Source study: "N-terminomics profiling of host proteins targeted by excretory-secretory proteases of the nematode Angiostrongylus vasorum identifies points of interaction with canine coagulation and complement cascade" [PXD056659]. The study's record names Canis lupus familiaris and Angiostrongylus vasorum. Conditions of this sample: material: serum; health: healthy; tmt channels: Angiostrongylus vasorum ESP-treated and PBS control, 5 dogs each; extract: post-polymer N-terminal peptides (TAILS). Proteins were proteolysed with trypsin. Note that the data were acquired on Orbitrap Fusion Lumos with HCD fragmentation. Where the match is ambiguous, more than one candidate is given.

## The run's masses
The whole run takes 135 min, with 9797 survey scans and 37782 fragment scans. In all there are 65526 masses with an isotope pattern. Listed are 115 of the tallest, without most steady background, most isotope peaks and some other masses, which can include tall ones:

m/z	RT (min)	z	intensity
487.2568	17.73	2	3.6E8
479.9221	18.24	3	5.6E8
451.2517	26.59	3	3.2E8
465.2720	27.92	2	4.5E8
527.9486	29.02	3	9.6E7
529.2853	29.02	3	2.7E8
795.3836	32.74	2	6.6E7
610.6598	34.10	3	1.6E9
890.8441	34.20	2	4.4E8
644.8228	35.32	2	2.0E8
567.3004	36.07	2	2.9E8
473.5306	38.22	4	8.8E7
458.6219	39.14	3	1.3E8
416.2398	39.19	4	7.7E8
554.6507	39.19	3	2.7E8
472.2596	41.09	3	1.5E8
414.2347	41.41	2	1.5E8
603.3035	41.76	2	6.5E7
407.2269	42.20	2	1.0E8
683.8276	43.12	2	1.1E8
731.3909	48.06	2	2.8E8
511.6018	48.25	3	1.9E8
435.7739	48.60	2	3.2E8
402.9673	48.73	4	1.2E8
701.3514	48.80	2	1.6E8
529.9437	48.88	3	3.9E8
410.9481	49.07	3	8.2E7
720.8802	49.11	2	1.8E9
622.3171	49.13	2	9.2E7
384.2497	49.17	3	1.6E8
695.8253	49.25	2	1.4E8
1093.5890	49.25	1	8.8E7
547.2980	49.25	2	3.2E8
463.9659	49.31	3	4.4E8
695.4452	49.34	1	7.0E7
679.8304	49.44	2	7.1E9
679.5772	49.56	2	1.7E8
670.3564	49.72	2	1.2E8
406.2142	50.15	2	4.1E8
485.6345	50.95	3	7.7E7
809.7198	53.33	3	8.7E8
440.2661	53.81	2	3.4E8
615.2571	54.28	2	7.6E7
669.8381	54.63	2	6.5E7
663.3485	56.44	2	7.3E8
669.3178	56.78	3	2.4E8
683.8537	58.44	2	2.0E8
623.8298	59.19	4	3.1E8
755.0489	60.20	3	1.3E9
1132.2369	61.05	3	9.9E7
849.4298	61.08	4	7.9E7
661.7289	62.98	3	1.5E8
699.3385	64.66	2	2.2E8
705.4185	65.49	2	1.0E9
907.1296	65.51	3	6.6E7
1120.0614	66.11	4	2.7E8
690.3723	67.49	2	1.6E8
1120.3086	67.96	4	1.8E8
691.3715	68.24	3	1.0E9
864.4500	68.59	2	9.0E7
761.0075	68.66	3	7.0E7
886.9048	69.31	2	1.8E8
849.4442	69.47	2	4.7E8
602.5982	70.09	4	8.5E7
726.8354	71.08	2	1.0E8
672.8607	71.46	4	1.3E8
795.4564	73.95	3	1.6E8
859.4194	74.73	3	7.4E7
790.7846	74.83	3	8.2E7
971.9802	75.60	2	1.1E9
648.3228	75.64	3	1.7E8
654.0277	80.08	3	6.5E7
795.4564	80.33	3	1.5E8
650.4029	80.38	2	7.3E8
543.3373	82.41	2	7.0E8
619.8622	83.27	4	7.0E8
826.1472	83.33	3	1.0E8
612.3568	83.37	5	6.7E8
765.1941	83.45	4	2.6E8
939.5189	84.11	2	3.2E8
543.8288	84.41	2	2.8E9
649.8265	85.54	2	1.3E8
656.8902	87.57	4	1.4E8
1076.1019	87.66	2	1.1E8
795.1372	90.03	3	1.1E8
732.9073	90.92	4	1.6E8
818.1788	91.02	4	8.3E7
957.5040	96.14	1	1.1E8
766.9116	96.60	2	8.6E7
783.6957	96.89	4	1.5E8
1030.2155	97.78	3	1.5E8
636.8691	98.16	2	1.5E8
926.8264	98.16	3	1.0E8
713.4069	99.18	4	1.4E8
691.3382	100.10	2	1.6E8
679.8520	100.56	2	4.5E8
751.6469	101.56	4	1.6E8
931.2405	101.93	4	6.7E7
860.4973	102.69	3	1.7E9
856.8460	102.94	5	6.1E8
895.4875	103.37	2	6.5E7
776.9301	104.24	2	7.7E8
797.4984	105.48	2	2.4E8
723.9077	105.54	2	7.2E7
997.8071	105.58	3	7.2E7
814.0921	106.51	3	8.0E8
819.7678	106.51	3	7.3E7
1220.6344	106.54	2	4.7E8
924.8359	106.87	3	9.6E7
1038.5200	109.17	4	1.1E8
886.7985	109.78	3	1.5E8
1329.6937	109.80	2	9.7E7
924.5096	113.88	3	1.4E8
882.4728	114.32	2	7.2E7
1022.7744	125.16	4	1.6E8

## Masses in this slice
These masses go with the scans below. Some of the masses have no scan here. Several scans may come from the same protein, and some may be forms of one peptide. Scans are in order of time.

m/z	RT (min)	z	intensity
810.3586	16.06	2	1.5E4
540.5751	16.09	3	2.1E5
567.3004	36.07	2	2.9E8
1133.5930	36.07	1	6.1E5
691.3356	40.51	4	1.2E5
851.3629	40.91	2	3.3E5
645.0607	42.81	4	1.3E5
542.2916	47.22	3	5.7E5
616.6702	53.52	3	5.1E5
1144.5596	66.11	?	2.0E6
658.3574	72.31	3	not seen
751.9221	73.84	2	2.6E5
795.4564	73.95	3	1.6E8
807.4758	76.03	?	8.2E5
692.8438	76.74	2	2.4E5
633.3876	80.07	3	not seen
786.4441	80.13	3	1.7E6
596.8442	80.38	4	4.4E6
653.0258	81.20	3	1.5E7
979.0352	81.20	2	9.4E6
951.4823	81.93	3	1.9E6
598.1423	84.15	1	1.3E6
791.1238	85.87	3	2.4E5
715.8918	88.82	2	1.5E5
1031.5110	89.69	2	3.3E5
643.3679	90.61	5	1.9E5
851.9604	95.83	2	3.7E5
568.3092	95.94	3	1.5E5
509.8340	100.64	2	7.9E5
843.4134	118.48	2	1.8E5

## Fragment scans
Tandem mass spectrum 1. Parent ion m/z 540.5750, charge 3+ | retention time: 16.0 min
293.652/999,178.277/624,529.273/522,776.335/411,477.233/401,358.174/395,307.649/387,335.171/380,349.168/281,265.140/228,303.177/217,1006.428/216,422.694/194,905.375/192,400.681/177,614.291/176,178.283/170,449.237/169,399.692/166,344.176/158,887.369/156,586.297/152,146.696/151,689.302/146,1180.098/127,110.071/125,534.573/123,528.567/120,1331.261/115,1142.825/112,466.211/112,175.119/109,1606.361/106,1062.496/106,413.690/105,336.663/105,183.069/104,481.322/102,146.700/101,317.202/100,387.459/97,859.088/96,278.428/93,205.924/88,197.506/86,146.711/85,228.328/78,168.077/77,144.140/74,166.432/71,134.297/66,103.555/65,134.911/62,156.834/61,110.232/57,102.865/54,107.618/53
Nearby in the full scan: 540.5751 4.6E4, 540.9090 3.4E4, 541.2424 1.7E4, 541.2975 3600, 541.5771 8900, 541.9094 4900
Annotated peaks: 175.119: y1 +R, 303.177: y3 +GA, 529.273: y5 +PE, 265.140: y5^2+, 689.302: y6 +C[Carbamidomethyl], 776.335: y7 +S, 905.375: y8 +E, 1006.428: y9 +T, 317.202: b1 +[TMT6plex]-S, 477.233: b2 +C[Carbamidomethyl], 614.291: b3 +H, 307.649: b3^2+, 358.174: b4^2+ +T, 422.694: b5^2+ +E, 466.211: b6^2+ +S, 887.369: y8-H2O, 349.168: b4-H2O^2+, 413.690: b5-H2O^2+, 449.237: a2, 586.297: a3, 534.573: parent-H2O^3+, 110.071: immonium H
Proposed peptide: [TMT6plex]-SC[Carbamidomethyl]HTESC[Carbamidomethyl]PEGAR (prob. 0.99)

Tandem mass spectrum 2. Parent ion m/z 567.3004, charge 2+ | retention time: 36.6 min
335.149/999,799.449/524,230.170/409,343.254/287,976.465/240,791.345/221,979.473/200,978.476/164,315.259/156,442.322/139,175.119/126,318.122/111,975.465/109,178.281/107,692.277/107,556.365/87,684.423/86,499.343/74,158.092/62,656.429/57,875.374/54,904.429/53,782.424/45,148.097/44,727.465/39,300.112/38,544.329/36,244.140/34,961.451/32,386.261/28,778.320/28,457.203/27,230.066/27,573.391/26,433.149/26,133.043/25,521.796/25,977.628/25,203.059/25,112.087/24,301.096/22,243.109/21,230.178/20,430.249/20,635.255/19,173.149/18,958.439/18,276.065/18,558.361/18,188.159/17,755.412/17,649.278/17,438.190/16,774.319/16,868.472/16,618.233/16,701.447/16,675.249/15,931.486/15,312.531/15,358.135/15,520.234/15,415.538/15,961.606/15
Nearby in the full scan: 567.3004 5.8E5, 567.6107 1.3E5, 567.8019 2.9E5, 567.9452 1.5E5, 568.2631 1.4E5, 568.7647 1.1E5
Annotated peaks: 175.119: y1 +R, 335.149: y2 +C[Carbamidomethyl], 635.255: y5 +GQD, 692.277: y6 +G, 791.345: y7 +V, 343.254: b1 +[TMT6plex]-I, 442.322: b2 +V, 499.343: b3 +G, 556.365: b4 +G, 684.423: b5 +Q, 799.449: b6 +D, 158.092: y1-NH3, 318.122: y2-NH3, 433.149: y3-NH3, 618.233: y5-NH3, 675.249: y6-NH3, 774.319: y7-NH3, 782.424: b6-NH3, 315.259: a1, 656.429: a5, 243.109: internal GGQ, 276.065: internal DC[Carbamidomethyl], 358.135: internal GGQD, 112.087: immonium R-NH3, 133.043: immonium C(cam), 230.170: tag ion
Proposed peptide: [TMT6plex]-IVGGQDC[Carbamidomethyl]R (prob. 0.99)

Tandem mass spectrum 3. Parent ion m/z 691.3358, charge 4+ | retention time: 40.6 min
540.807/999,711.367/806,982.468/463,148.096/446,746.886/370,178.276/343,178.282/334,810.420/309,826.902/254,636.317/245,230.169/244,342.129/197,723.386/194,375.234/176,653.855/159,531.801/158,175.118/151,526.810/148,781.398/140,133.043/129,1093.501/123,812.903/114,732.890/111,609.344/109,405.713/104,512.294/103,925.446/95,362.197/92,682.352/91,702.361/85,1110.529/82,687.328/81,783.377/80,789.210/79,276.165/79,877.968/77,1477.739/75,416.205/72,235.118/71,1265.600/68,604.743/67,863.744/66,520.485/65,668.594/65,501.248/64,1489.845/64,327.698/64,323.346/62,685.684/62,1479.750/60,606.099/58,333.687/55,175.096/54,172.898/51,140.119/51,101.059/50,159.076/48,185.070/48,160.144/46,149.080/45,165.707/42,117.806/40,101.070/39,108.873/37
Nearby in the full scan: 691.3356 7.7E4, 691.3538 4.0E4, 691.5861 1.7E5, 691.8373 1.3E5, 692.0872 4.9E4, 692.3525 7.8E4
Annotated peaks: 175.118: y1 +R, 276.165: y2 +T, 375.234: y3 +V, 512.294: y4 +H, 609.344: y5 +P, 333.687: y6^2+ +G, 723.386: y7 +G, 362.197: y7^2+, 810.420: y8 +S, 405.713: y8^2+, 925.446: y9 +D, 982.468: y10 +G, 1110.529: y11 +Q, 636.317: b4, 540.807: b6^2+ +SK[TMT6plex], 653.855: b8^2+ +PE, 711.367: b9^2+ +D, 746.886: b10^2+ +A, 826.902: b11^2+ +C[Carbamidomethyl], 1093.501: y11-NH3, 531.801: b6-H2O^2+, 702.361: b9-H2O^2+, 235.118: internal PH, 342.129: internal PED, 101.070: immonium Q, 133.043: immonium C(cam), 230.169: tag ion
Proposed peptide: [TMT6plex]-AGYDSK[TMT6plex]PEDAC[Carbamidomethyl]QGDSGGPHVTR (prob. 0.99)

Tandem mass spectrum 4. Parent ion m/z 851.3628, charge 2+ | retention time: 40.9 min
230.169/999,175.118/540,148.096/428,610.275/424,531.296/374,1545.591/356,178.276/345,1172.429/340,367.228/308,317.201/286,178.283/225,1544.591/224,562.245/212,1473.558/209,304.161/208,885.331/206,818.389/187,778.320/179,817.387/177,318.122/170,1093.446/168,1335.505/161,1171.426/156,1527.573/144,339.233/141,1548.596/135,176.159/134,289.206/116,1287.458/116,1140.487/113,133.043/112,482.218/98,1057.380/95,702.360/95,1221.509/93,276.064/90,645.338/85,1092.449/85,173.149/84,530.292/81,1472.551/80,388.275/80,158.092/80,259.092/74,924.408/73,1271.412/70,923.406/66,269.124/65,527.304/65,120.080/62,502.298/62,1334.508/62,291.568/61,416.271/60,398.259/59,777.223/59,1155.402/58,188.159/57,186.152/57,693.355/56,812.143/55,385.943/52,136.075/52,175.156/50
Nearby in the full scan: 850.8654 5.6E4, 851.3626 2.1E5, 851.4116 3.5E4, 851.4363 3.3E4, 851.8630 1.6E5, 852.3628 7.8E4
Annotated peaks: 175.118: y1 +R, 482.218: y3 +FC[Carbamidomethyl], 610.275: y4 +Q, 885.331: y6 +C[Carbamidomethyl]D, 1057.380: y8 +GD, 1171.426: y9 +N, 317.201: b1 +[TMT6plex]-S, 416.271: b2 +V, 531.296: b3 +D, 645.338: b4 +N, 702.360: b5 +G, 817.387: b6 +D, 1092.449: b8 +C[Carbamidomethyl]D, 158.092: y1-NH3, 318.122: y2-NH3, 398.259: b2-H2O, 289.206: a1, 388.275: a2, 120.080: immonium F, 133.043: immonium C(cam), 230.169: tag ion, 818.389: b6 iso1
Proposed peptide: [TMT6plex]-SVDNGDC[Carbamidomethyl]DQFC[Carbamidomethyl]R (prob. 0.99)

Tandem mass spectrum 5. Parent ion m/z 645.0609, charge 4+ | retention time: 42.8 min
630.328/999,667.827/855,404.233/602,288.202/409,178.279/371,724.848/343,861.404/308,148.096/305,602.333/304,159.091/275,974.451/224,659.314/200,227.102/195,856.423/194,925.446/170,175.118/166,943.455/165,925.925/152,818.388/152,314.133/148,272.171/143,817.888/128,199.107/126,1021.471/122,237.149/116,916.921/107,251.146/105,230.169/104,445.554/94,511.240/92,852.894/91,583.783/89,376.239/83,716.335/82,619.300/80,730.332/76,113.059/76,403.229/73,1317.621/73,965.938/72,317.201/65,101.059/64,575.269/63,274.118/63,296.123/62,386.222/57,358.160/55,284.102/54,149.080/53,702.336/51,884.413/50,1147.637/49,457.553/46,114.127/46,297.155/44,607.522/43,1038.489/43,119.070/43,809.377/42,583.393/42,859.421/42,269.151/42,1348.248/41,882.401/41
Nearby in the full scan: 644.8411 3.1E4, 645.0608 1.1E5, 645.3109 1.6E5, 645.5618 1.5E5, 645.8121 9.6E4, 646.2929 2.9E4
Annotated peaks: 175.118: y1 +R, 272.171: y2 +P, 1038.489: y8, 583.783: y9^2+ +Q, 619.300: y10^2+ +A, 667.827: y11^2+ +P, 445.554: y11^3+, 724.848: y12^2+ +N, 817.888: y13^2+ +W, 861.404: y14^2+ +S, 925.925: y15^2+ +E, 974.451: y16^2+ +P, 317.201: b1 +[TMT6plex]-S, 404.233: b2 +S, 630.328: b4 +PE, 856.423: b6 +PE, 943.455: b7 +S, 884.413: y7-NH3, 1021.471: y8-NH3, 511.240: y8-NH3^2+, 575.269: y9-NH3^2+, 1317.621: y11-NH3, 659.314: y11-NH3^2+, 716.335: y12-NH3^2+, 809.377: y13-NH3^2+, 852.894: y14-NH3^2+, 916.921: y15-H2O^2+, 965.938: y16-NH3^2+, 386.222: b2-H2O, 925.446: b7-H2O, 376.239: a2, 602.333: a4, 199.107: internal PE-CO, 227.102: internal PE, 274.118: internal SW, 296.123: internal SPE-H2O, 297.155: internal PAQ, 314.133: internal SPE, 159.091: immonium W, 230.169: tag ion, 818.388: y13^2+ iso1
Proposed peptide: [TMT6plex]-SSPEPESWNPAQHC[Carbamidomethyl]QQGRPR (prob. 0.99)

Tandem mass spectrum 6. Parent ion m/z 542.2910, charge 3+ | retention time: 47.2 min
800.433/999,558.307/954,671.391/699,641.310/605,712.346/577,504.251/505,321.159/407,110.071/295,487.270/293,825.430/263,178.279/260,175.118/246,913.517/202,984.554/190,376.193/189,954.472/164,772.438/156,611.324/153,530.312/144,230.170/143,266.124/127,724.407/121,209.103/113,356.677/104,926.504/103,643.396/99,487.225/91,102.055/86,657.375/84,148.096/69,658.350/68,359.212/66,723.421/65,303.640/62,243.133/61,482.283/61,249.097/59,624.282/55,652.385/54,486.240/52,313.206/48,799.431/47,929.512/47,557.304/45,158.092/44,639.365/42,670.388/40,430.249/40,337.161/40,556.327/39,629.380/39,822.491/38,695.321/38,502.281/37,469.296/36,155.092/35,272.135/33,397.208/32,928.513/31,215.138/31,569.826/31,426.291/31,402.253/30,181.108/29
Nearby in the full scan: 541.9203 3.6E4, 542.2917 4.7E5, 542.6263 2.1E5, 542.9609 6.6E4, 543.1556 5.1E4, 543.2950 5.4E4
Annotated peaks: 175.118: y1 +R, 376.193: y3 +SN, 504.251: y4 +Q, 641.310: y5 +H, 321.159: y5^2+, 712.346: y6 +A, 356.677: y6^2+, 825.430: y7 +L, 954.472: y8 +E, 359.212: b1 +[TMT6plex]-E, 430.249: b2 +A, 487.270: b3 +G, 558.307: b4 +A, 671.391: b5 +L, 800.433: b6 +E, 913.517: b7 +L, 984.554: b8 +A, 158.092: y1-NH3, 272.135: y2-NH3, 486.240: y4-H2O, 487.225: y4-NH3, 624.282: y5-NH3, 695.321: y6-NH3, 402.253: a2, 530.312: a4, 643.396: a5, 772.438: a6, 181.108: internal AH-CO, 209.103: internal AH, 215.138: internal LE-CO, 243.133: internal LE, 266.124: internal HQ, 337.161: internal AHQ, 102.055: immonium E, 110.071: immonium H, 230.170: tag ion
Proposed peptide: [TMT6plex]-EAGALELAHQSNR (prob. 0.99)

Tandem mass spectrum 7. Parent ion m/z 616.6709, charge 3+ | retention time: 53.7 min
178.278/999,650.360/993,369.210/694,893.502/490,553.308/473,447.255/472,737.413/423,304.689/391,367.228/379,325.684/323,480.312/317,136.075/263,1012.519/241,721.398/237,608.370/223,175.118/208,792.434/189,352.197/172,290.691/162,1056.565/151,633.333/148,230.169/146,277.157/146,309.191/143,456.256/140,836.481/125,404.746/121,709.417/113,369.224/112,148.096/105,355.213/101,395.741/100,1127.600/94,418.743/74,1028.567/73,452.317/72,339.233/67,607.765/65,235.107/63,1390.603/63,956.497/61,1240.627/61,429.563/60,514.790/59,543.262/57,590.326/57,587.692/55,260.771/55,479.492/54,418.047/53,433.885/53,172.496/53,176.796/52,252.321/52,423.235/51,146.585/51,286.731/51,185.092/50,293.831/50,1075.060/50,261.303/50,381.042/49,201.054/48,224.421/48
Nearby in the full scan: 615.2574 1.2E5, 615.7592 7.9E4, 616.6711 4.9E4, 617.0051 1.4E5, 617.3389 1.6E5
Annotated peaks: 175.118: y1 +R, 369.224: y3 +PP, 456.256: y4 +S, 553.308: y5 +P, 277.157: y5^2+, 650.360: y6 +P, 325.684: y6^2+, 721.398: y7 +A, 792.434: y8 +A, 1012.519: y10 +GY, 1240.627: y12 +EV, 367.228: b1 +[TMT6plex]-H, 480.312: b2 +I, 608.370: b3 +Q, 304.689: b3^2+, 737.413: b4 +E, 369.210: b4^2+, 836.481: b5 +V, 418.743: b5^2+, 893.502: b6 +G, 447.255: b6^2+, 1056.565: b7 +Y, 1127.600: b8 +A, 352.197: y3-NH3, 633.333: y6-NH3, 339.233: a1, 452.317: a2, 709.417: a4, 1028.567: a7, 185.092: internal PS, 235.107: internal YA, 136.075: immonium Y, 230.169: tag ion
Proposed peptide: [TMT6plex]-HIQEVGYAAPPSPPR (prob. 0.99)

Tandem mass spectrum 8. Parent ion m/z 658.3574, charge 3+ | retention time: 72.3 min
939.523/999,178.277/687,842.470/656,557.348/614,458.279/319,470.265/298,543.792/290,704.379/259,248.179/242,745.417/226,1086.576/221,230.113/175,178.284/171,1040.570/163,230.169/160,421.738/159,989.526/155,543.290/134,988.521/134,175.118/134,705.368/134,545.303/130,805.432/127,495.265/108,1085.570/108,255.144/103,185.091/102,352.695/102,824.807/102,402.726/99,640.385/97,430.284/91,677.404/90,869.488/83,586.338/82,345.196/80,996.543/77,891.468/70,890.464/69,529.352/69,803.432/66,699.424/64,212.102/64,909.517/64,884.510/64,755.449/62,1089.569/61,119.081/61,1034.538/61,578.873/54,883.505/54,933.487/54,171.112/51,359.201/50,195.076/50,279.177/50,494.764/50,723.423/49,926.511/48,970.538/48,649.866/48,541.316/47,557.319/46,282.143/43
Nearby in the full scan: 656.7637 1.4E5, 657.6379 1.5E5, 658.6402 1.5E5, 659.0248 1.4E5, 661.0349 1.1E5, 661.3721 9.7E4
Annotated peaks: 175.118: y1 +R, 359.201: y3 +SP, 545.303: y5 +SV, 745.417: y7 +SL, 842.470: y8 +P, 421.738: y8^2+, 939.523: y9 +P, 470.265: y9^2+, 1040.570: y10 +T, 345.196: b1 +[TMT6plex]-D, 458.279: b2 +I, 557.348: b3 +V, 704.379: b4 +M[Oxidation], 805.432: b5 +T, 933.487: b6 +Q, 1034.538: b7 +T, 255.144: y2-NH3, 640.385: b4-CH4SO, 869.488: b6-CH4SO, 970.538: b7-CH4SO, 430.284: a2, 529.352: a3, 185.091: internal PS, 212.102: internal TQ-H2O, 230.113: internal TQ, 282.143: internal PPS, 230.169: tag ion
Proposed peptide: [TMT6plex]-DIVM[Oxidation]TQTPPSLSVSPR (prob. 0.99)

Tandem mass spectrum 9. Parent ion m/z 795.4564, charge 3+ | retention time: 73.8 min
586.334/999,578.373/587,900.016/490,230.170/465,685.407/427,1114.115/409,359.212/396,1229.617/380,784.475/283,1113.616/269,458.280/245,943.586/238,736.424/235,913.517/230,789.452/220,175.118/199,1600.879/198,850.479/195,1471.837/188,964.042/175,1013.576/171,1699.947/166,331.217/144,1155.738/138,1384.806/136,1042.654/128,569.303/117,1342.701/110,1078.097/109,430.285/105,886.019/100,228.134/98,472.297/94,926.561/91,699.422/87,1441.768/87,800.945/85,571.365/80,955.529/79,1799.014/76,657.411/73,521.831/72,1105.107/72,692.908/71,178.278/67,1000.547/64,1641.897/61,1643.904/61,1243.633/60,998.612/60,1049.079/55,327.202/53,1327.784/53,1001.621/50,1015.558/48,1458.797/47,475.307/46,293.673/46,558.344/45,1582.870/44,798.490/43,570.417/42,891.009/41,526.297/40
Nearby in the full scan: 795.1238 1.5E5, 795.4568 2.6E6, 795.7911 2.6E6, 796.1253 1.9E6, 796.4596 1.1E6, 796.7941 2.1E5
Annotated peaks: 175.118: y1 +R, 943.586: y7, 472.297: y7^2+, 1042.654: y8 +V, 521.831: y8^2+, 1155.738: y9 +L, 578.373: y9^2+, 1327.784: y11 +GD, 1384.806: y12 +G, 692.908: y12^2+, 1471.837: y13 +S, 736.424: y13^2+, 1600.879: y14 +E, 800.945: y14^2+, 1699.947: y15 +V, 850.479: y15^2+, 964.042: y17^2+ +QV, 1013.576: y18^2+ +V, 359.212: b1 +[TMT6plex]-E, 458.280: b2 +V, 586.334: b3 +Q, 685.407: b4 +V, 784.475: b5 +V, 913.517: b6 +E, 1000.547: b7 +S, 1229.617: b10 +GGD, 1342.701: b11 +L, 1441.768: b12 +V, 1799.014: b13 +K[TMT6plex], 900.016: b13^2+, 1049.079: b17^2+, 926.561: y7-NH3, 1582.870: y14-H2O, 955.529: y17-NH3^2+, 891.009: b13-H2O^2+, 331.217: a1, 430.285: a2, 558.344: a3, 657.411: a4, 789.452: parent-H2O^3+, 228.134: internal VQ, 327.202: internal VQV, 570.417: internal LVK[TMT6plex], 230.170: tag ion
Proposed peptide: [TMT6plex]-EVQVVESGGDLVK[TMT6plex]PGGSLR (prob. 0.75)

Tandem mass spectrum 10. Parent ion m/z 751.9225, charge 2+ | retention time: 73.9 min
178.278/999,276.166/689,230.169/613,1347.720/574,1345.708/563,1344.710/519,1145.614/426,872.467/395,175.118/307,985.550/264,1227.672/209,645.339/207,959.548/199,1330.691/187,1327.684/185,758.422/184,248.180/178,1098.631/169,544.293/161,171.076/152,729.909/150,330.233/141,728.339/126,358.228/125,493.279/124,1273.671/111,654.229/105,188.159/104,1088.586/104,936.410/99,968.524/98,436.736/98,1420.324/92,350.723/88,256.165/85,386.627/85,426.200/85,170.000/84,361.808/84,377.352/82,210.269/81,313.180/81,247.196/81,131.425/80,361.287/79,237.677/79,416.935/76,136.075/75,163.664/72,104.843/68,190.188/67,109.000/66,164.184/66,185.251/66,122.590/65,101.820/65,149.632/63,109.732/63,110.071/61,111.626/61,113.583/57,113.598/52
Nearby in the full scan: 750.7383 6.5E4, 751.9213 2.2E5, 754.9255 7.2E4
Annotated peaks: 175.118: y1 +R, 276.166: y2 +T, 959.548: y8, 1088.586: y9 +E, 1145.614: y10 +G, 358.228: b1 +[TMT6plex]-Q, 544.293: b3 +GE, 645.339: b4 +T, 758.422: b5 +L, 872.467: b6 +N, 985.550: b7 +L, 1098.631: b8 +L, 1227.672: b9 +E, 968.524: b7-NH3, 330.233: a1, 230.169: tag ion
Proposed peptide: [TMT6plex]-QGETLNLLETR (prob. 0.99)

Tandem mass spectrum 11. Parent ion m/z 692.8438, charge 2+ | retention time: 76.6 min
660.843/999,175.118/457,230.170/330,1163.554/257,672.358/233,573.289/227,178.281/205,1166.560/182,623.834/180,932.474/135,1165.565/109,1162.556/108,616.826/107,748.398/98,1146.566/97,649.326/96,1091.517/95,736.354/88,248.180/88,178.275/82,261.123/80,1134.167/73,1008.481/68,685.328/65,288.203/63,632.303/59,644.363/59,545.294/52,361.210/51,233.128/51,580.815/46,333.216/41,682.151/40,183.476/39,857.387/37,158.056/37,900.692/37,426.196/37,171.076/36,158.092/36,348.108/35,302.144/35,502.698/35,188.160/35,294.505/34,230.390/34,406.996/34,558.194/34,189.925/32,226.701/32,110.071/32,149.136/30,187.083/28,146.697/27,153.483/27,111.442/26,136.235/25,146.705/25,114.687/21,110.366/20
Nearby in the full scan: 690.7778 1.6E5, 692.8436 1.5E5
Annotated peaks: 175.118: y1 +R, 649.326: y5, 748.398: y6 +V, 1008.481: y8 +ME, 736.354: b4, 158.092: y1-NH3, 632.303: y5-NH3, 573.289: b3-CH4SO, 672.358: b4-CH4SO, 932.474: b6-CH4SO, 1146.566: b8-CH4SO, 660.843: parent-CH4SO^2+, 230.170: tag ion
Proposed peptide: [TMT6plex]-M[Oxidation]MEVPYVDR (prob. 0.55); alternatively [TMT6plex]-MM[Oxidation]EVPYVDR (prob. 0.40)

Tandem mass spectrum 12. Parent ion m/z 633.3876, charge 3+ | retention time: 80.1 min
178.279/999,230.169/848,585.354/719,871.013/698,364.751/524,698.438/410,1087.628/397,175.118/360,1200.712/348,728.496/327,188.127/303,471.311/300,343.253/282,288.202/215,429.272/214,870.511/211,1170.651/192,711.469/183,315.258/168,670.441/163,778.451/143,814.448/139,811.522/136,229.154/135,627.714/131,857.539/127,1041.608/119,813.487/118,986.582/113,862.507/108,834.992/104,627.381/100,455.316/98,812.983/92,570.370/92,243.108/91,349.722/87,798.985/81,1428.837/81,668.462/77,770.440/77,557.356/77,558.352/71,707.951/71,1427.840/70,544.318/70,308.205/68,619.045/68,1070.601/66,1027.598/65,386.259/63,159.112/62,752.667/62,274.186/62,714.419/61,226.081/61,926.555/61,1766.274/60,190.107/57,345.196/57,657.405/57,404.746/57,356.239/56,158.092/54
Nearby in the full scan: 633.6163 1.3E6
Annotated peaks: 175.118: y1 +R, 274.186: y2 +V, 728.496: y4 +PK[TMT6plex], 364.751: y4^2+, 857.539: y5 +E, 429.272: y5^2+, 986.582: y6 +E, 1087.628: y7 +T, 544.318: y7^2+, 1200.712: y8 +L, 657.405: y9^2+ +I, 1427.840: y10 +N, 714.419: y10^2+, 778.451: y11^2+ +Q, 343.253: b1 +[TMT6plex]-I, 471.311: b2 +Q, 585.354: b3 +N, 698.438: b4 +I, 811.522: b5 +L, 1041.608: b7 +TE, 1170.651: b8 +E, 812.983: b10^2+ +PK[TMT6plex], 158.092: y1-NH3, 711.469: y4-NH3, 356.239: y4-NH3^2+, 1070.601: y7-NH3, 315.258: a1, 557.356: a3, 670.441: a4, 627.381: parent-H2O^3+, 627.714: parent-NH3^3+, 243.108: internal QN, 455.316: internal PK[TMT6plex], 230.169: tag ion, 813.487: b10^2+ iso1, 1428.837: y10 iso1
Proposed peptide: [TMT6plex]-IQNILTEEPK[TMT6plex]VR (prob. 0.99)

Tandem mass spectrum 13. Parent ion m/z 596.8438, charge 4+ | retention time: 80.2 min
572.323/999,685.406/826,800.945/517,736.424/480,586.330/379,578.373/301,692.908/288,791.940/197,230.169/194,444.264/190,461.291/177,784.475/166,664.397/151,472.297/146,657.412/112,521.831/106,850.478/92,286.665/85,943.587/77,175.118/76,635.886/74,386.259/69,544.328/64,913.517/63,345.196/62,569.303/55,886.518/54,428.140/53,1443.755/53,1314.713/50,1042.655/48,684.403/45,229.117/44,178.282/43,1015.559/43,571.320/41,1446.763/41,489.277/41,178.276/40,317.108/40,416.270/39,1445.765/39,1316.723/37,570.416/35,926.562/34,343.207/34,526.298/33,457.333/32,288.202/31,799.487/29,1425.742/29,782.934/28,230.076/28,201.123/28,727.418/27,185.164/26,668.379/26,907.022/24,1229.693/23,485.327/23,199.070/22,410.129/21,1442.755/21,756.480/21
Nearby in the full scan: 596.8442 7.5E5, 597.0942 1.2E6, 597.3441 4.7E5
Annotated peaks: 175.118: y1 +R, 288.202: y2 +L, 489.277: y5 +GGS, 586.330: y6 +P, 943.587: y7 +K[TMT6plex], 472.297: y7^2+, 1042.655: y8 +V, 521.831: y8^2+, 578.373: y9^2+ +L, 635.886: y10^2+ +D, 664.397: y11^2+ +G, 692.908: y12^2+ +G, 736.424: y13^2+ +S, 800.945: y14^2+ +E, 850.478: y15^2+ +V, 907.022: y16^2+ +L, 572.323: b3 +[TMT6plex]-EVN, 685.406: b4 +L, 784.475: b5 +V, 913.517: b6 +E, 569.303: y6-NH3, 926.562: y7-NH3, 727.418: y13-H2O^2+, 791.940: y14-H2O^2+, 668.379: b4-NH3, 544.328: a3, 657.412: a4, 756.480: a5, 201.123: internal SL, 229.117: internal VE, 230.076: internal GGD, 317.108: internal SGGD, 457.333: internal VK[TMT6plex], 570.416: internal LVK[TMT6plex], 230.169: tag ion
Proposed peptide: [TMT6plex]-EVNLVESGGDLVK[TMT6plex]PGGSLR (prob. 0.75)

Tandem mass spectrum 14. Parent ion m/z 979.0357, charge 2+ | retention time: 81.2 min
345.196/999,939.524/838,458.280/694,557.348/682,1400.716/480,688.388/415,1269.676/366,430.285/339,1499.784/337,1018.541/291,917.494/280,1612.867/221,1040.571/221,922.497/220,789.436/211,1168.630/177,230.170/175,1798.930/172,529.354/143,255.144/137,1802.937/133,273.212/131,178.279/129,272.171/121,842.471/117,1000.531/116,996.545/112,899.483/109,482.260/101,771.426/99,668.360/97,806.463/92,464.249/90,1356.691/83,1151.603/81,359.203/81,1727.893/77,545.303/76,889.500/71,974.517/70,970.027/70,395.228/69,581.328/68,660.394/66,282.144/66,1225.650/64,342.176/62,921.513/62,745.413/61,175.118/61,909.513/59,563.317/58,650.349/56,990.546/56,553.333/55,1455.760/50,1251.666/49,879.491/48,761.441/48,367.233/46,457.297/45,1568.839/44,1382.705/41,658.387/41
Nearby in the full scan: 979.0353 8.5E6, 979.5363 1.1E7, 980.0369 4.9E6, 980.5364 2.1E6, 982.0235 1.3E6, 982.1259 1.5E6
Against scan 8, this peptide measures about 15.99 Da lighter. The peaks in common include that scan's b3, y1, y3, y5, y7, y8, y9 and y10. Moved by the same mass: scan 8's b4 to 688.388, b5 to 789.436, b6 to 917.494, b7 to 1018.541.
Annotated peaks: 175.118: y1 +R, 272.171: y2 +P, 359.203: y3 +S, 545.303: y5 +SV, 658.387: y6 +L, 745.413: y7 +S, 842.471: y8 +P, 939.524: y9 +P, 1040.571: y10 +T, 1168.630: y11 +Q, 1269.676: y12 +T, 1400.716: y13 +M, 1612.867: y15 +IV, 345.196: b1 +[TMT6plex]-D, 458.280: b2 +I, 557.348: b3 +V, 688.388: b4 +M, 789.436: b5 +T, 917.494: b6 +Q, 1018.541: b7 +T, 1499.784: b12, 255.144: y2-NH3, 342.176: y3-NH3, 921.513: y9-H2O, 922.497: y9-NH3, 1151.603: y11-NH3, 1251.666: y12-H2O, 1382.705: y13-H2O, 771.426: b5-H2O, 899.483: b6-H2O, 1000.531: b7-H2O, 430.285: a2, 529.354: a3, 660.394: a4, 761.441: a5, 889.500: a6, 990.546: a7, 970.027: parent-H2O^2+, 282.144: internal PPS, 395.228: internal PPSL, 482.260: internal PPSLS, 581.328: internal PPSLSV, 230.170: tag ion
Proposed peptide: [TMT6plex]-DIVMTQTPPSLSVSPR (prob. 0.99)

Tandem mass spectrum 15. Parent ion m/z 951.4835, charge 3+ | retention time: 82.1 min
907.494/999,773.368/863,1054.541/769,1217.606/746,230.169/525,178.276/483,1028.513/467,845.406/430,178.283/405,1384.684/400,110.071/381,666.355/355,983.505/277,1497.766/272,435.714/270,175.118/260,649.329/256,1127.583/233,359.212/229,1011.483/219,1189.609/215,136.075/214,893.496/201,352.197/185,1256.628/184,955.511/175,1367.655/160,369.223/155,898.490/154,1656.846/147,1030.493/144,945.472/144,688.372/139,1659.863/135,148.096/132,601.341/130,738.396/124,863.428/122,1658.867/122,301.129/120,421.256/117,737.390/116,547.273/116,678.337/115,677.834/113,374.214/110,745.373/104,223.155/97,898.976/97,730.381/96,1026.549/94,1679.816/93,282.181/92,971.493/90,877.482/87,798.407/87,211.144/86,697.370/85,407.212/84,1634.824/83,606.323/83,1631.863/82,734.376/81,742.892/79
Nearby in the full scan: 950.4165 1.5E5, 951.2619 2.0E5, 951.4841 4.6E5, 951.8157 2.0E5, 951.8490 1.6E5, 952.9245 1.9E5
Annotated peaks: no assignments
Proposed peptide: unidentified

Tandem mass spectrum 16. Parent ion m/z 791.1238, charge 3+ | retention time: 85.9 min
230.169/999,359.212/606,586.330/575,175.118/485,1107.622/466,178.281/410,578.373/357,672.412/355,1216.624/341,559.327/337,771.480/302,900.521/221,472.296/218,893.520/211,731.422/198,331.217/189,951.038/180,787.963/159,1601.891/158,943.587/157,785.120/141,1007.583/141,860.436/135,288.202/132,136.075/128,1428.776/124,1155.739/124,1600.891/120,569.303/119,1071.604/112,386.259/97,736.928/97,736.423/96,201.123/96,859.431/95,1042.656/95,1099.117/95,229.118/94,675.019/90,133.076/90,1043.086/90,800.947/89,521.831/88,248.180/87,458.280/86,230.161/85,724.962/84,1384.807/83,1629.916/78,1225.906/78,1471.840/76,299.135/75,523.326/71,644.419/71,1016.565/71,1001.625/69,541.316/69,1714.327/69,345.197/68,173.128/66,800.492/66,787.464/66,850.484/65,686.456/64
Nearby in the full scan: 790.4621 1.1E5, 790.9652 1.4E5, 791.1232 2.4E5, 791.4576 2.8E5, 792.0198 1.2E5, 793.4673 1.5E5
Annotated peaks: 175.118: y1 +R, 288.202: y2 +L, 586.330: y6, 943.587: y7 +K[TMT6plex], 472.296: y7^2+, 1042.656: y8 +V, 521.831: y8^2+, 1155.739: y9 +L, 578.373: y9^2+, 1384.807: y12 +GGD, 1471.840: y13 +S, 736.423: y13^2+, 1600.891: y14 +E, 800.947: y14^2+, 850.484: y15^2+ +V, 359.212: b1 +[TMT6plex]-E, 458.280: b2 +V, 559.327: b3 +T, 672.412: b4 +L, 771.480: b5 +V, 900.521: b6 +E, 1216.624: b10, 1428.776: b12 +LV, 893.520: b13^2+ +K[TMT6plex], 1099.117: b18^2+, 569.303: y6-NH3, 541.316: b3-H2O, 331.217: a1, 644.419: a4, 785.120: parent-H2O^3+, 173.128: internal VT-CO, 201.123: internal VT, 229.118: internal VE, 299.135: internal PGGS, 230.169: tag ion, 736.928: y13^2+ iso1, 1601.891: y14 iso1
Proposed peptide: [TMT6plex]-EVTLVESGGDLVK[TMT6plex]PGGSLR (prob. 0.75)

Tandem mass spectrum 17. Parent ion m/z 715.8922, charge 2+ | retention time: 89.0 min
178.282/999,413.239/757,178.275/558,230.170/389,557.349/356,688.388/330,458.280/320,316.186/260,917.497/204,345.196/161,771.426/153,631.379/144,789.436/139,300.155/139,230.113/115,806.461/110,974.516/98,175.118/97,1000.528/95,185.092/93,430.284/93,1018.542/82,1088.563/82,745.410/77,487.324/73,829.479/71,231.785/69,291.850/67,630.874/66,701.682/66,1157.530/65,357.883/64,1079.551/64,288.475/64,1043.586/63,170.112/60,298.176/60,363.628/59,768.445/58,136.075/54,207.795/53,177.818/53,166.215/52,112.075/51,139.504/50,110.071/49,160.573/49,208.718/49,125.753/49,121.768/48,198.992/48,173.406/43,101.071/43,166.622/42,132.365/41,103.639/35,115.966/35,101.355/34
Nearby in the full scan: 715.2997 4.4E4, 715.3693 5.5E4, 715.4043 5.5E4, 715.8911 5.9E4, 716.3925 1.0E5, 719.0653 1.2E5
Compared with scan 14, this peptide measures about 526.29 Da lighter. Recurring here: that scan's b1, b2, b3, b4, b5, b6 and b7. Moved by the same mass: that scan's y8 to 316.186 (y3 here), y9 to 413.239 (y4 here).
Annotated peaks: 316.186: y3 +PSL, 413.239: y4 +P, 345.196: b1 +[TMT6plex]-D, 458.280: b2 +I, 557.349: b3 +V, 688.388: b4 +M, 789.436: b5 +T, 917.497: b6 +Q, 1018.542: b7 +T, 298.176: y3-H2O, 771.426: b5-H2O, 1000.528: b7-H2O, 430.284: a2, 101.071: immonium Q, 230.170: tag ion
Proposed peptide: [TMT6plex]-DIVMTQTPPSL (prob. 0.99)

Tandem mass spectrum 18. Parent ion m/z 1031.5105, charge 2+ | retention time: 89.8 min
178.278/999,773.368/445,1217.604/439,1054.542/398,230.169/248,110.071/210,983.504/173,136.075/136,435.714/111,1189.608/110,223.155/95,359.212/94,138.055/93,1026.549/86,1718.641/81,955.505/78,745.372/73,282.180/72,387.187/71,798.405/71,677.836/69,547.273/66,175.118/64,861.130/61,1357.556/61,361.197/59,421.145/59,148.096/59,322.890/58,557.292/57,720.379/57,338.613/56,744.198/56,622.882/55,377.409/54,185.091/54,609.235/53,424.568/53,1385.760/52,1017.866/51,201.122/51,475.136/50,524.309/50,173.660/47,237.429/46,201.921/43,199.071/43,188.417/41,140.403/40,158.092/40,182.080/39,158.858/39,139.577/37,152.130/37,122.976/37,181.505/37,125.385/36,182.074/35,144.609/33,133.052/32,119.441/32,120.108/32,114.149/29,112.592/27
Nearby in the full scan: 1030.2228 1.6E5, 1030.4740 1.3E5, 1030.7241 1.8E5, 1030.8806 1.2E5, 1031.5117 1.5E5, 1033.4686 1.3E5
Annotated peaks: 182.080: y1 +Y, 359.212: b1 +[TMT6plex]-E, 547.273: b3 +MG, 773.368: b5 +PE, 983.504: b7 +PL, 1054.542: b8 +A, 1217.604: b9 +Y, 677.836: b10^2+ +H, 798.405: b12^2+ +IQ, 745.372: a5, 955.505: a7, 1026.549: a8, 1189.608: a9, 282.180: internal PLA, 110.071: immonium H, 136.075: immonium Y, 230.169: tag ion
Proposed peptide: [TMT6plex]-EMGPEPLAYHIQEVGY (prob. 0.99)

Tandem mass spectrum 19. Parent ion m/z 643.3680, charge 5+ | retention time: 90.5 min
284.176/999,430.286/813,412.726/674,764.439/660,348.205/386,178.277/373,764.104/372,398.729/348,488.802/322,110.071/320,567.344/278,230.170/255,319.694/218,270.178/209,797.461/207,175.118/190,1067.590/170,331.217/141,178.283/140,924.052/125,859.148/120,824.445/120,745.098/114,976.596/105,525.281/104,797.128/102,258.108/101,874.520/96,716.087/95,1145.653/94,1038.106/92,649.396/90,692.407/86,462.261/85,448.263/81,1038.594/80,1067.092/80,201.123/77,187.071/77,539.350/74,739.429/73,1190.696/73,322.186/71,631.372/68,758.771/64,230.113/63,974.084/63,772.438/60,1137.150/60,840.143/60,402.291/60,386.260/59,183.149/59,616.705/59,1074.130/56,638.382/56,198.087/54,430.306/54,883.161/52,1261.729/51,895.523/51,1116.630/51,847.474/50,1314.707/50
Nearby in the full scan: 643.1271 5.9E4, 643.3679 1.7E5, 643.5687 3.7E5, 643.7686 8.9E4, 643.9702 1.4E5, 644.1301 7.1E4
Annotated peaks: 175.118: y1 +R, 976.596: y6, 488.802: y6^2+, 1190.696: y8 +VD, 1261.729: y9 +A, 631.372: y9^2+, 874.520: y11^2+ +K[TMT6plex]E, 924.052: y12^2+ +V, 649.396: y13^3+ +V, 1038.106: y14^2+ +E, 692.407: y14^3+, 716.087: y15^3+ +A, 745.098: y16^3+ +S, 1145.653: y17^2+ +G, 764.104: y17^3+, 797.128: y18^3+ +V, 840.143: y19^3+ +E, 859.148: y20^3+ +G, 331.217: b1 +[TMT6plex]-T, 430.286: b2 +V, 567.344: b3 +H, 284.176: b3^2+, 638.382: b4 +A, 319.694: b4^2+, 348.205: b5^2+ +G, 824.445: b6 +E, 412.726: b6^2+, 462.261: b7^2+ +V, 525.281: b9-H2O^2+, 402.291: a2, 539.350: a3, 187.071: internal GE, 258.108: internal AGE, 110.071: immonium H, 230.170: tag ion, 764.439: y17^3+ iso1, 797.461: y18^3+ iso1
Proposed peptide: [TMT6plex]-TVHAGEVGSAEVVK[TMT6plex]EAVDTLK[TMT6plex]TER (prob. 0.99)

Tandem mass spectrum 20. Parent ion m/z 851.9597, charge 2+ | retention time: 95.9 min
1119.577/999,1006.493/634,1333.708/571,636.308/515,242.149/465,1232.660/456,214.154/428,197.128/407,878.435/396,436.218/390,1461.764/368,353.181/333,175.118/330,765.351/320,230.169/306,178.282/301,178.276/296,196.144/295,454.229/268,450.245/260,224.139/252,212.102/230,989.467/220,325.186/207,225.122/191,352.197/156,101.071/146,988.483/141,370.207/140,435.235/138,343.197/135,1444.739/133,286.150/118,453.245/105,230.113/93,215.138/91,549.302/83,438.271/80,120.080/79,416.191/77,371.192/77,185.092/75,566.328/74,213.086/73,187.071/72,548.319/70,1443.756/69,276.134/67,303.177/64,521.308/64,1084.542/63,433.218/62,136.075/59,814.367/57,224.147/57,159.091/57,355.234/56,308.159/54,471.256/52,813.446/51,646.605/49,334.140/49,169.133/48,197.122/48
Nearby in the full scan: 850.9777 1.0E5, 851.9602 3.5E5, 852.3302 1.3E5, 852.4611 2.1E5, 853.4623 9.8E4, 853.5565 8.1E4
Annotated peaks: 175.118: y1 +R, 303.177: y2 +Q, 450.245: y3 +F, 636.308: y5 +GE, 765.351: y6 +E, 878.435: y7 +L, 1006.493: y8 +Q, 1119.577: y9 +I, 1232.660: y10 +L, 1333.708: y11 +T, 1461.764: y12 +Q, 242.149: b2 +QL, 370.207: b3 +Q, 471.256: b4 +T, 286.150: y2-NH3, 433.218: y3-NH3, 988.483: y8-H2O, 989.467: y8-NH3, 1443.756: y12-H2O, 1444.739: y12-NH3, 224.139: b2-H2O, 225.122: b2-NH3, 352.197: b3-H2O, 353.181: b3-NH3, 453.245: b4-H2O, 454.229: b4-NH3, 566.328: b5-H2O, 101.071: a1, 214.154: a2, 187.071: internal EG, 197.128: internal TL-H2O, 212.102: internal QT-H2O, 215.138: internal TL, 230.113: internal QT, 276.134: internal FQ, 325.186: internal LQT-H2O, 334.140: internal GEF, 343.197: internal LQT, 355.234: internal LIQ, 371.192: internal QLE, 120.080: immonium F
Proposed peptide: QLQTLIQLEGEFQR (prob. 0.99)

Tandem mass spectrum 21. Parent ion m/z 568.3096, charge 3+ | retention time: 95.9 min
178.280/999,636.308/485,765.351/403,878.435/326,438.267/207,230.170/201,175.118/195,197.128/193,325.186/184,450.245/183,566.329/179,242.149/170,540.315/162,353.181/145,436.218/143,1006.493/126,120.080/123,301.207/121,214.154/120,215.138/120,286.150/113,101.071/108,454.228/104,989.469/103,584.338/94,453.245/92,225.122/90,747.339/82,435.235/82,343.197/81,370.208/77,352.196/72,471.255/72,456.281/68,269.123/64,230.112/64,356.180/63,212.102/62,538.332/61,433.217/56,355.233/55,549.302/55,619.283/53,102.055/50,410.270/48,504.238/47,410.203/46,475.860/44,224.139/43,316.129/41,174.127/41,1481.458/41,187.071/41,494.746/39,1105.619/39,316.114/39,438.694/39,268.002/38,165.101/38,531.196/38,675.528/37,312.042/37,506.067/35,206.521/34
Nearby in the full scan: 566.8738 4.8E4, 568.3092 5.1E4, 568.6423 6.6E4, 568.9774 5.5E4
The same neutral mass as scan 20, in a different charge state and at about the same time. Shared peaks include scan 20's b3, b4, y1, y3, y5, y6, y7 and y8.
Annotated peaks: 175.118: y1 +R, 450.245: y3 +FQ, 636.308: y5 +GE, 765.351: y6 +E, 878.435: y7 +L, 1006.493: y8 +Q, 242.149: b2 +QL, 370.208: b3 +Q, 471.255: b4 +T, 584.338: b5 +L, 286.150: y2-NH3, 433.217: y3-NH3, 619.283: y5-NH3, 747.339: y6-H2O, 989.469: y8-NH3, 494.746: y8-H2O^2+, 224.139: b2-H2O, 225.122: b2-NH3, 352.196: b3-H2O, 353.181: b3-NH3, 453.245: b4-H2O, 454.228: b4-NH3, 566.329: b5-H2O, 101.071: a1, 214.154: a2, 187.071: internal EG, 197.128: internal TL-H2O, 212.102: internal QT-H2O, 215.138: internal TL, 230.112: internal QT, 316.114: internal EGE, 325.186: internal LQT-H2O, 343.197: internal LQT, 355.233: internal LIQ, 456.281: internal LQTL, 102.055: immonium E, 120.080: immonium F
Proposed peptide: QLQTLIQLEGEFQR (prob. 0.99)

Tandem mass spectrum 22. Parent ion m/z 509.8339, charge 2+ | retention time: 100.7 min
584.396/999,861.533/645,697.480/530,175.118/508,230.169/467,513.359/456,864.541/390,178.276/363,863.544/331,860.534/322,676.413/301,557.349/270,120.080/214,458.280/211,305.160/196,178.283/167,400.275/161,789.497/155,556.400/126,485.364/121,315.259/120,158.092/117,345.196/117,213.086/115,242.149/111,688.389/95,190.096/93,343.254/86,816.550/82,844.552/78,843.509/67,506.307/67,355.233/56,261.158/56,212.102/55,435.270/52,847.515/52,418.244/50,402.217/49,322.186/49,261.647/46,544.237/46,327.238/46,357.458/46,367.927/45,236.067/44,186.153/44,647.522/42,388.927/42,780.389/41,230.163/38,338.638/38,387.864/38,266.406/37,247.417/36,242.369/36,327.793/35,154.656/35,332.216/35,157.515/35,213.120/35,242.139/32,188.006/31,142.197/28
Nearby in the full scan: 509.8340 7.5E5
Annotated peaks: 175.118: y1 +R, 322.186: y2 +F, 435.270: y3 +L, 506.307: y4 +A, 676.413: y6 +GL, 343.254: b1 +[TMT6plex]-L, 400.275: b2 +G, 513.359: b3 +L, 584.396: b4 +A, 697.480: b5 +L, 844.552: b6 +F, 158.092: y1-NH3, 305.160: y2-NH3, 418.244: y3-NH3, 315.259: a1, 485.364: a3, 556.400: a4, 816.550: a6, 242.149: internal GLA, 261.158: internal LF, 355.233: internal GLAL, 120.080: immonium F, 230.169: tag ion
Proposed peptide: [TMT6plex]-LGLALFR (prob. 0.99)

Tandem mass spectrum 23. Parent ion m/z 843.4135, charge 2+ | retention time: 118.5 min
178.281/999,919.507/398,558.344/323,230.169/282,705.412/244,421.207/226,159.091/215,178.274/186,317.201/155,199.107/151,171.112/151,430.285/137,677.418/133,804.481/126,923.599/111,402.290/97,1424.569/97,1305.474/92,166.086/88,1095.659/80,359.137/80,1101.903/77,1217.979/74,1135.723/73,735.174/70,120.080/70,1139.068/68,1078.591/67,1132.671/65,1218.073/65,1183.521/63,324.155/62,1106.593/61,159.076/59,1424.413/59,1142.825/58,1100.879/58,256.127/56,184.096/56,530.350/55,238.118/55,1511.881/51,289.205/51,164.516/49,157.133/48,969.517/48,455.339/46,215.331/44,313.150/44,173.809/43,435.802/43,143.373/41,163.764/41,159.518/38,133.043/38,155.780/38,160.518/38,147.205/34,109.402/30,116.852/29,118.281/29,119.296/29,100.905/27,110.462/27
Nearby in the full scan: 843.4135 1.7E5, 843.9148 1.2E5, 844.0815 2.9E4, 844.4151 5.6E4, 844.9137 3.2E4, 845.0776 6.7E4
Annotated peaks: 166.086: y1 +F, 324.155: y3 +TG, 421.207: y4 +P, 317.201: b1 +[TMT6plex]-S, 430.285: b2 +I, 558.344: b3 +Q, 705.412: b4 +F, 804.481: b5 +V, 919.507: b6 +D, 289.205: a1, 402.290: a2, 530.350: a3, 677.418: a4, 238.118: internal PTG-H2O, 256.127: internal PTG, 359.137: internal C[Carbamidomethyl]PT, 120.080: immonium F, 133.043: immonium C(cam), 159.091: immonium W, 230.169: tag ion
Proposed peptide: [TMT6plex]-SIQFVDWC[Carbamidomethyl]PTGF (prob. 0.99)

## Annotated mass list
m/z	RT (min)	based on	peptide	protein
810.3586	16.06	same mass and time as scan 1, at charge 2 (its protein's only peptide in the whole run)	[TMT6plex]-SC[Carbamidomethyl]HTESC[Carbamidomethyl]PEGAR	PAPLN (rests on one peptide)
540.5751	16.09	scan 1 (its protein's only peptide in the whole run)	[TMT6plex]-SC[Carbamidomethyl]HTESC[Carbamidomethyl]PEGAR	PAPLN (rests on one peptide)
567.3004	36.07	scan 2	[TMT6plex]-IVGGQDC[Carbamidomethyl]R	F10
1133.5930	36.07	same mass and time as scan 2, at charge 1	[TMT6plex]-IVGGQDC[Carbamidomethyl]R	F10
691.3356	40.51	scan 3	[TMT6plex]-AGYDSK[TMT6plex]PEDAC[Carbamidomethyl]QGDSGGPHVTR	F10
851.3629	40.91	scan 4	[TMT6plex]-SVDNGDC[Carbamidomethyl]DQFC[Carbamidomethyl]R	F10
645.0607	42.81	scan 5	[TMT6plex]-SSPEPESWNPAQHC[Carbamidomethyl]QQGRPR	ECM1
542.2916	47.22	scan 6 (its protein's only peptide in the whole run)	[TMT6plex]-EAGALELAHQSNR	GIP (rests on one peptide)
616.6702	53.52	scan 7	[TMT6plex]-HIQEVGYAAPPSPPR	ECM1
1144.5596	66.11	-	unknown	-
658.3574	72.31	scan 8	[TMT6plex]-DIVM[Oxidation]TQTPPSLSVSPR	Ig-like domain-containing protein (A0A8C0MNX0)
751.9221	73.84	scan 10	[TMT6plex]-QGETLNLLETR	ECM1
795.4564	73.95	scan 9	[TMT6plex]-EVQVVESGGDLVK[TMT6plex]PGGSLR (uncertain)	-
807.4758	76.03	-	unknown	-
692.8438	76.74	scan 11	[TMT6plex]-M[Oxidation]MEVPYVDR (site uncertain)	F10
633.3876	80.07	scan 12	[TMT6plex]-IQNILTEEPK[TMT6plex]VR	PON1
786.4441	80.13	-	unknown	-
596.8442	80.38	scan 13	[TMT6plex]-EVNLVESGGDLVK[TMT6plex]PGGSLR (uncertain)	-
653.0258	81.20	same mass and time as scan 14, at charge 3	[TMT6plex]-DIVMTQTPPSLSVSPR	Ig-like domain-containing protein (A0A8C0MNX0)
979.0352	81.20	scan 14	[TMT6plex]-DIVMTQTPPSLSVSPR	Ig-like domain-containing protein (A0A8C0MNX0)
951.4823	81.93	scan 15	unknown	-
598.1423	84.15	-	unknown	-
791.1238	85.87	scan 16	[TMT6plex]-EVTLVESGGDLVK[TMT6plex]PGGSLR (uncertain)	-
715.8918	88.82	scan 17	[TMT6plex]-DIVMTQTPPSL	Ig-like domain-containing protein (A0A8C0MNX0)
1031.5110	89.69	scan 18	[TMT6plex]-EMGPEPLAYHIQEVGY	ECM1
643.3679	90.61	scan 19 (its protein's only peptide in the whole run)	[TMT6plex]-TVHAGEVGSAEVVK[TMT6plex]EAVDTLK[TMT6plex]TER	ADA (rests on one peptide)
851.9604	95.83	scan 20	QLQTLIQLEGEFQR	ECM1
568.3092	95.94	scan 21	QLQTLIQLEGEFQR	ECM1
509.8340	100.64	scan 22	[TMT6plex]-LGLALFR	PON1
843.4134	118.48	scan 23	[TMT6plex]-SIQFVDWC[Carbamidomethyl]PTGF	Tubulin alpha chain (A0A8C0NXM2)

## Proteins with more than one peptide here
- Scans 2, 3, 4 and 11: 4 peptides of Coagulation factor X (F10, A0A8C0S477, Canis lupus). These scans cover residues 137-148, 247-254, 391-399 and 417-438 of its 493 residues.
- Scans 5, 7, 10, 18, 20 and 21: 5 peptides of Extracellular matrix protein 1 (ECM1, A0A8I3P5P0, Canis lupus). These scans cover residues 32-55, 160-179, 228-238 and 356-369 of its 584 residues.
- Scans 8, 14 and 17: 2 peptides of Ig-like domain-containing protein (A0A8C0MNX0, Canis lupus). These scans cover residues 1-16 of its 106 residues.
- Scans 12 and 22: 2 peptides of Paraoxonase (PON1, A0A8C0NUH5, Canis lupus). These scans cover residues 12-18 and 307-318 of its 355 residues.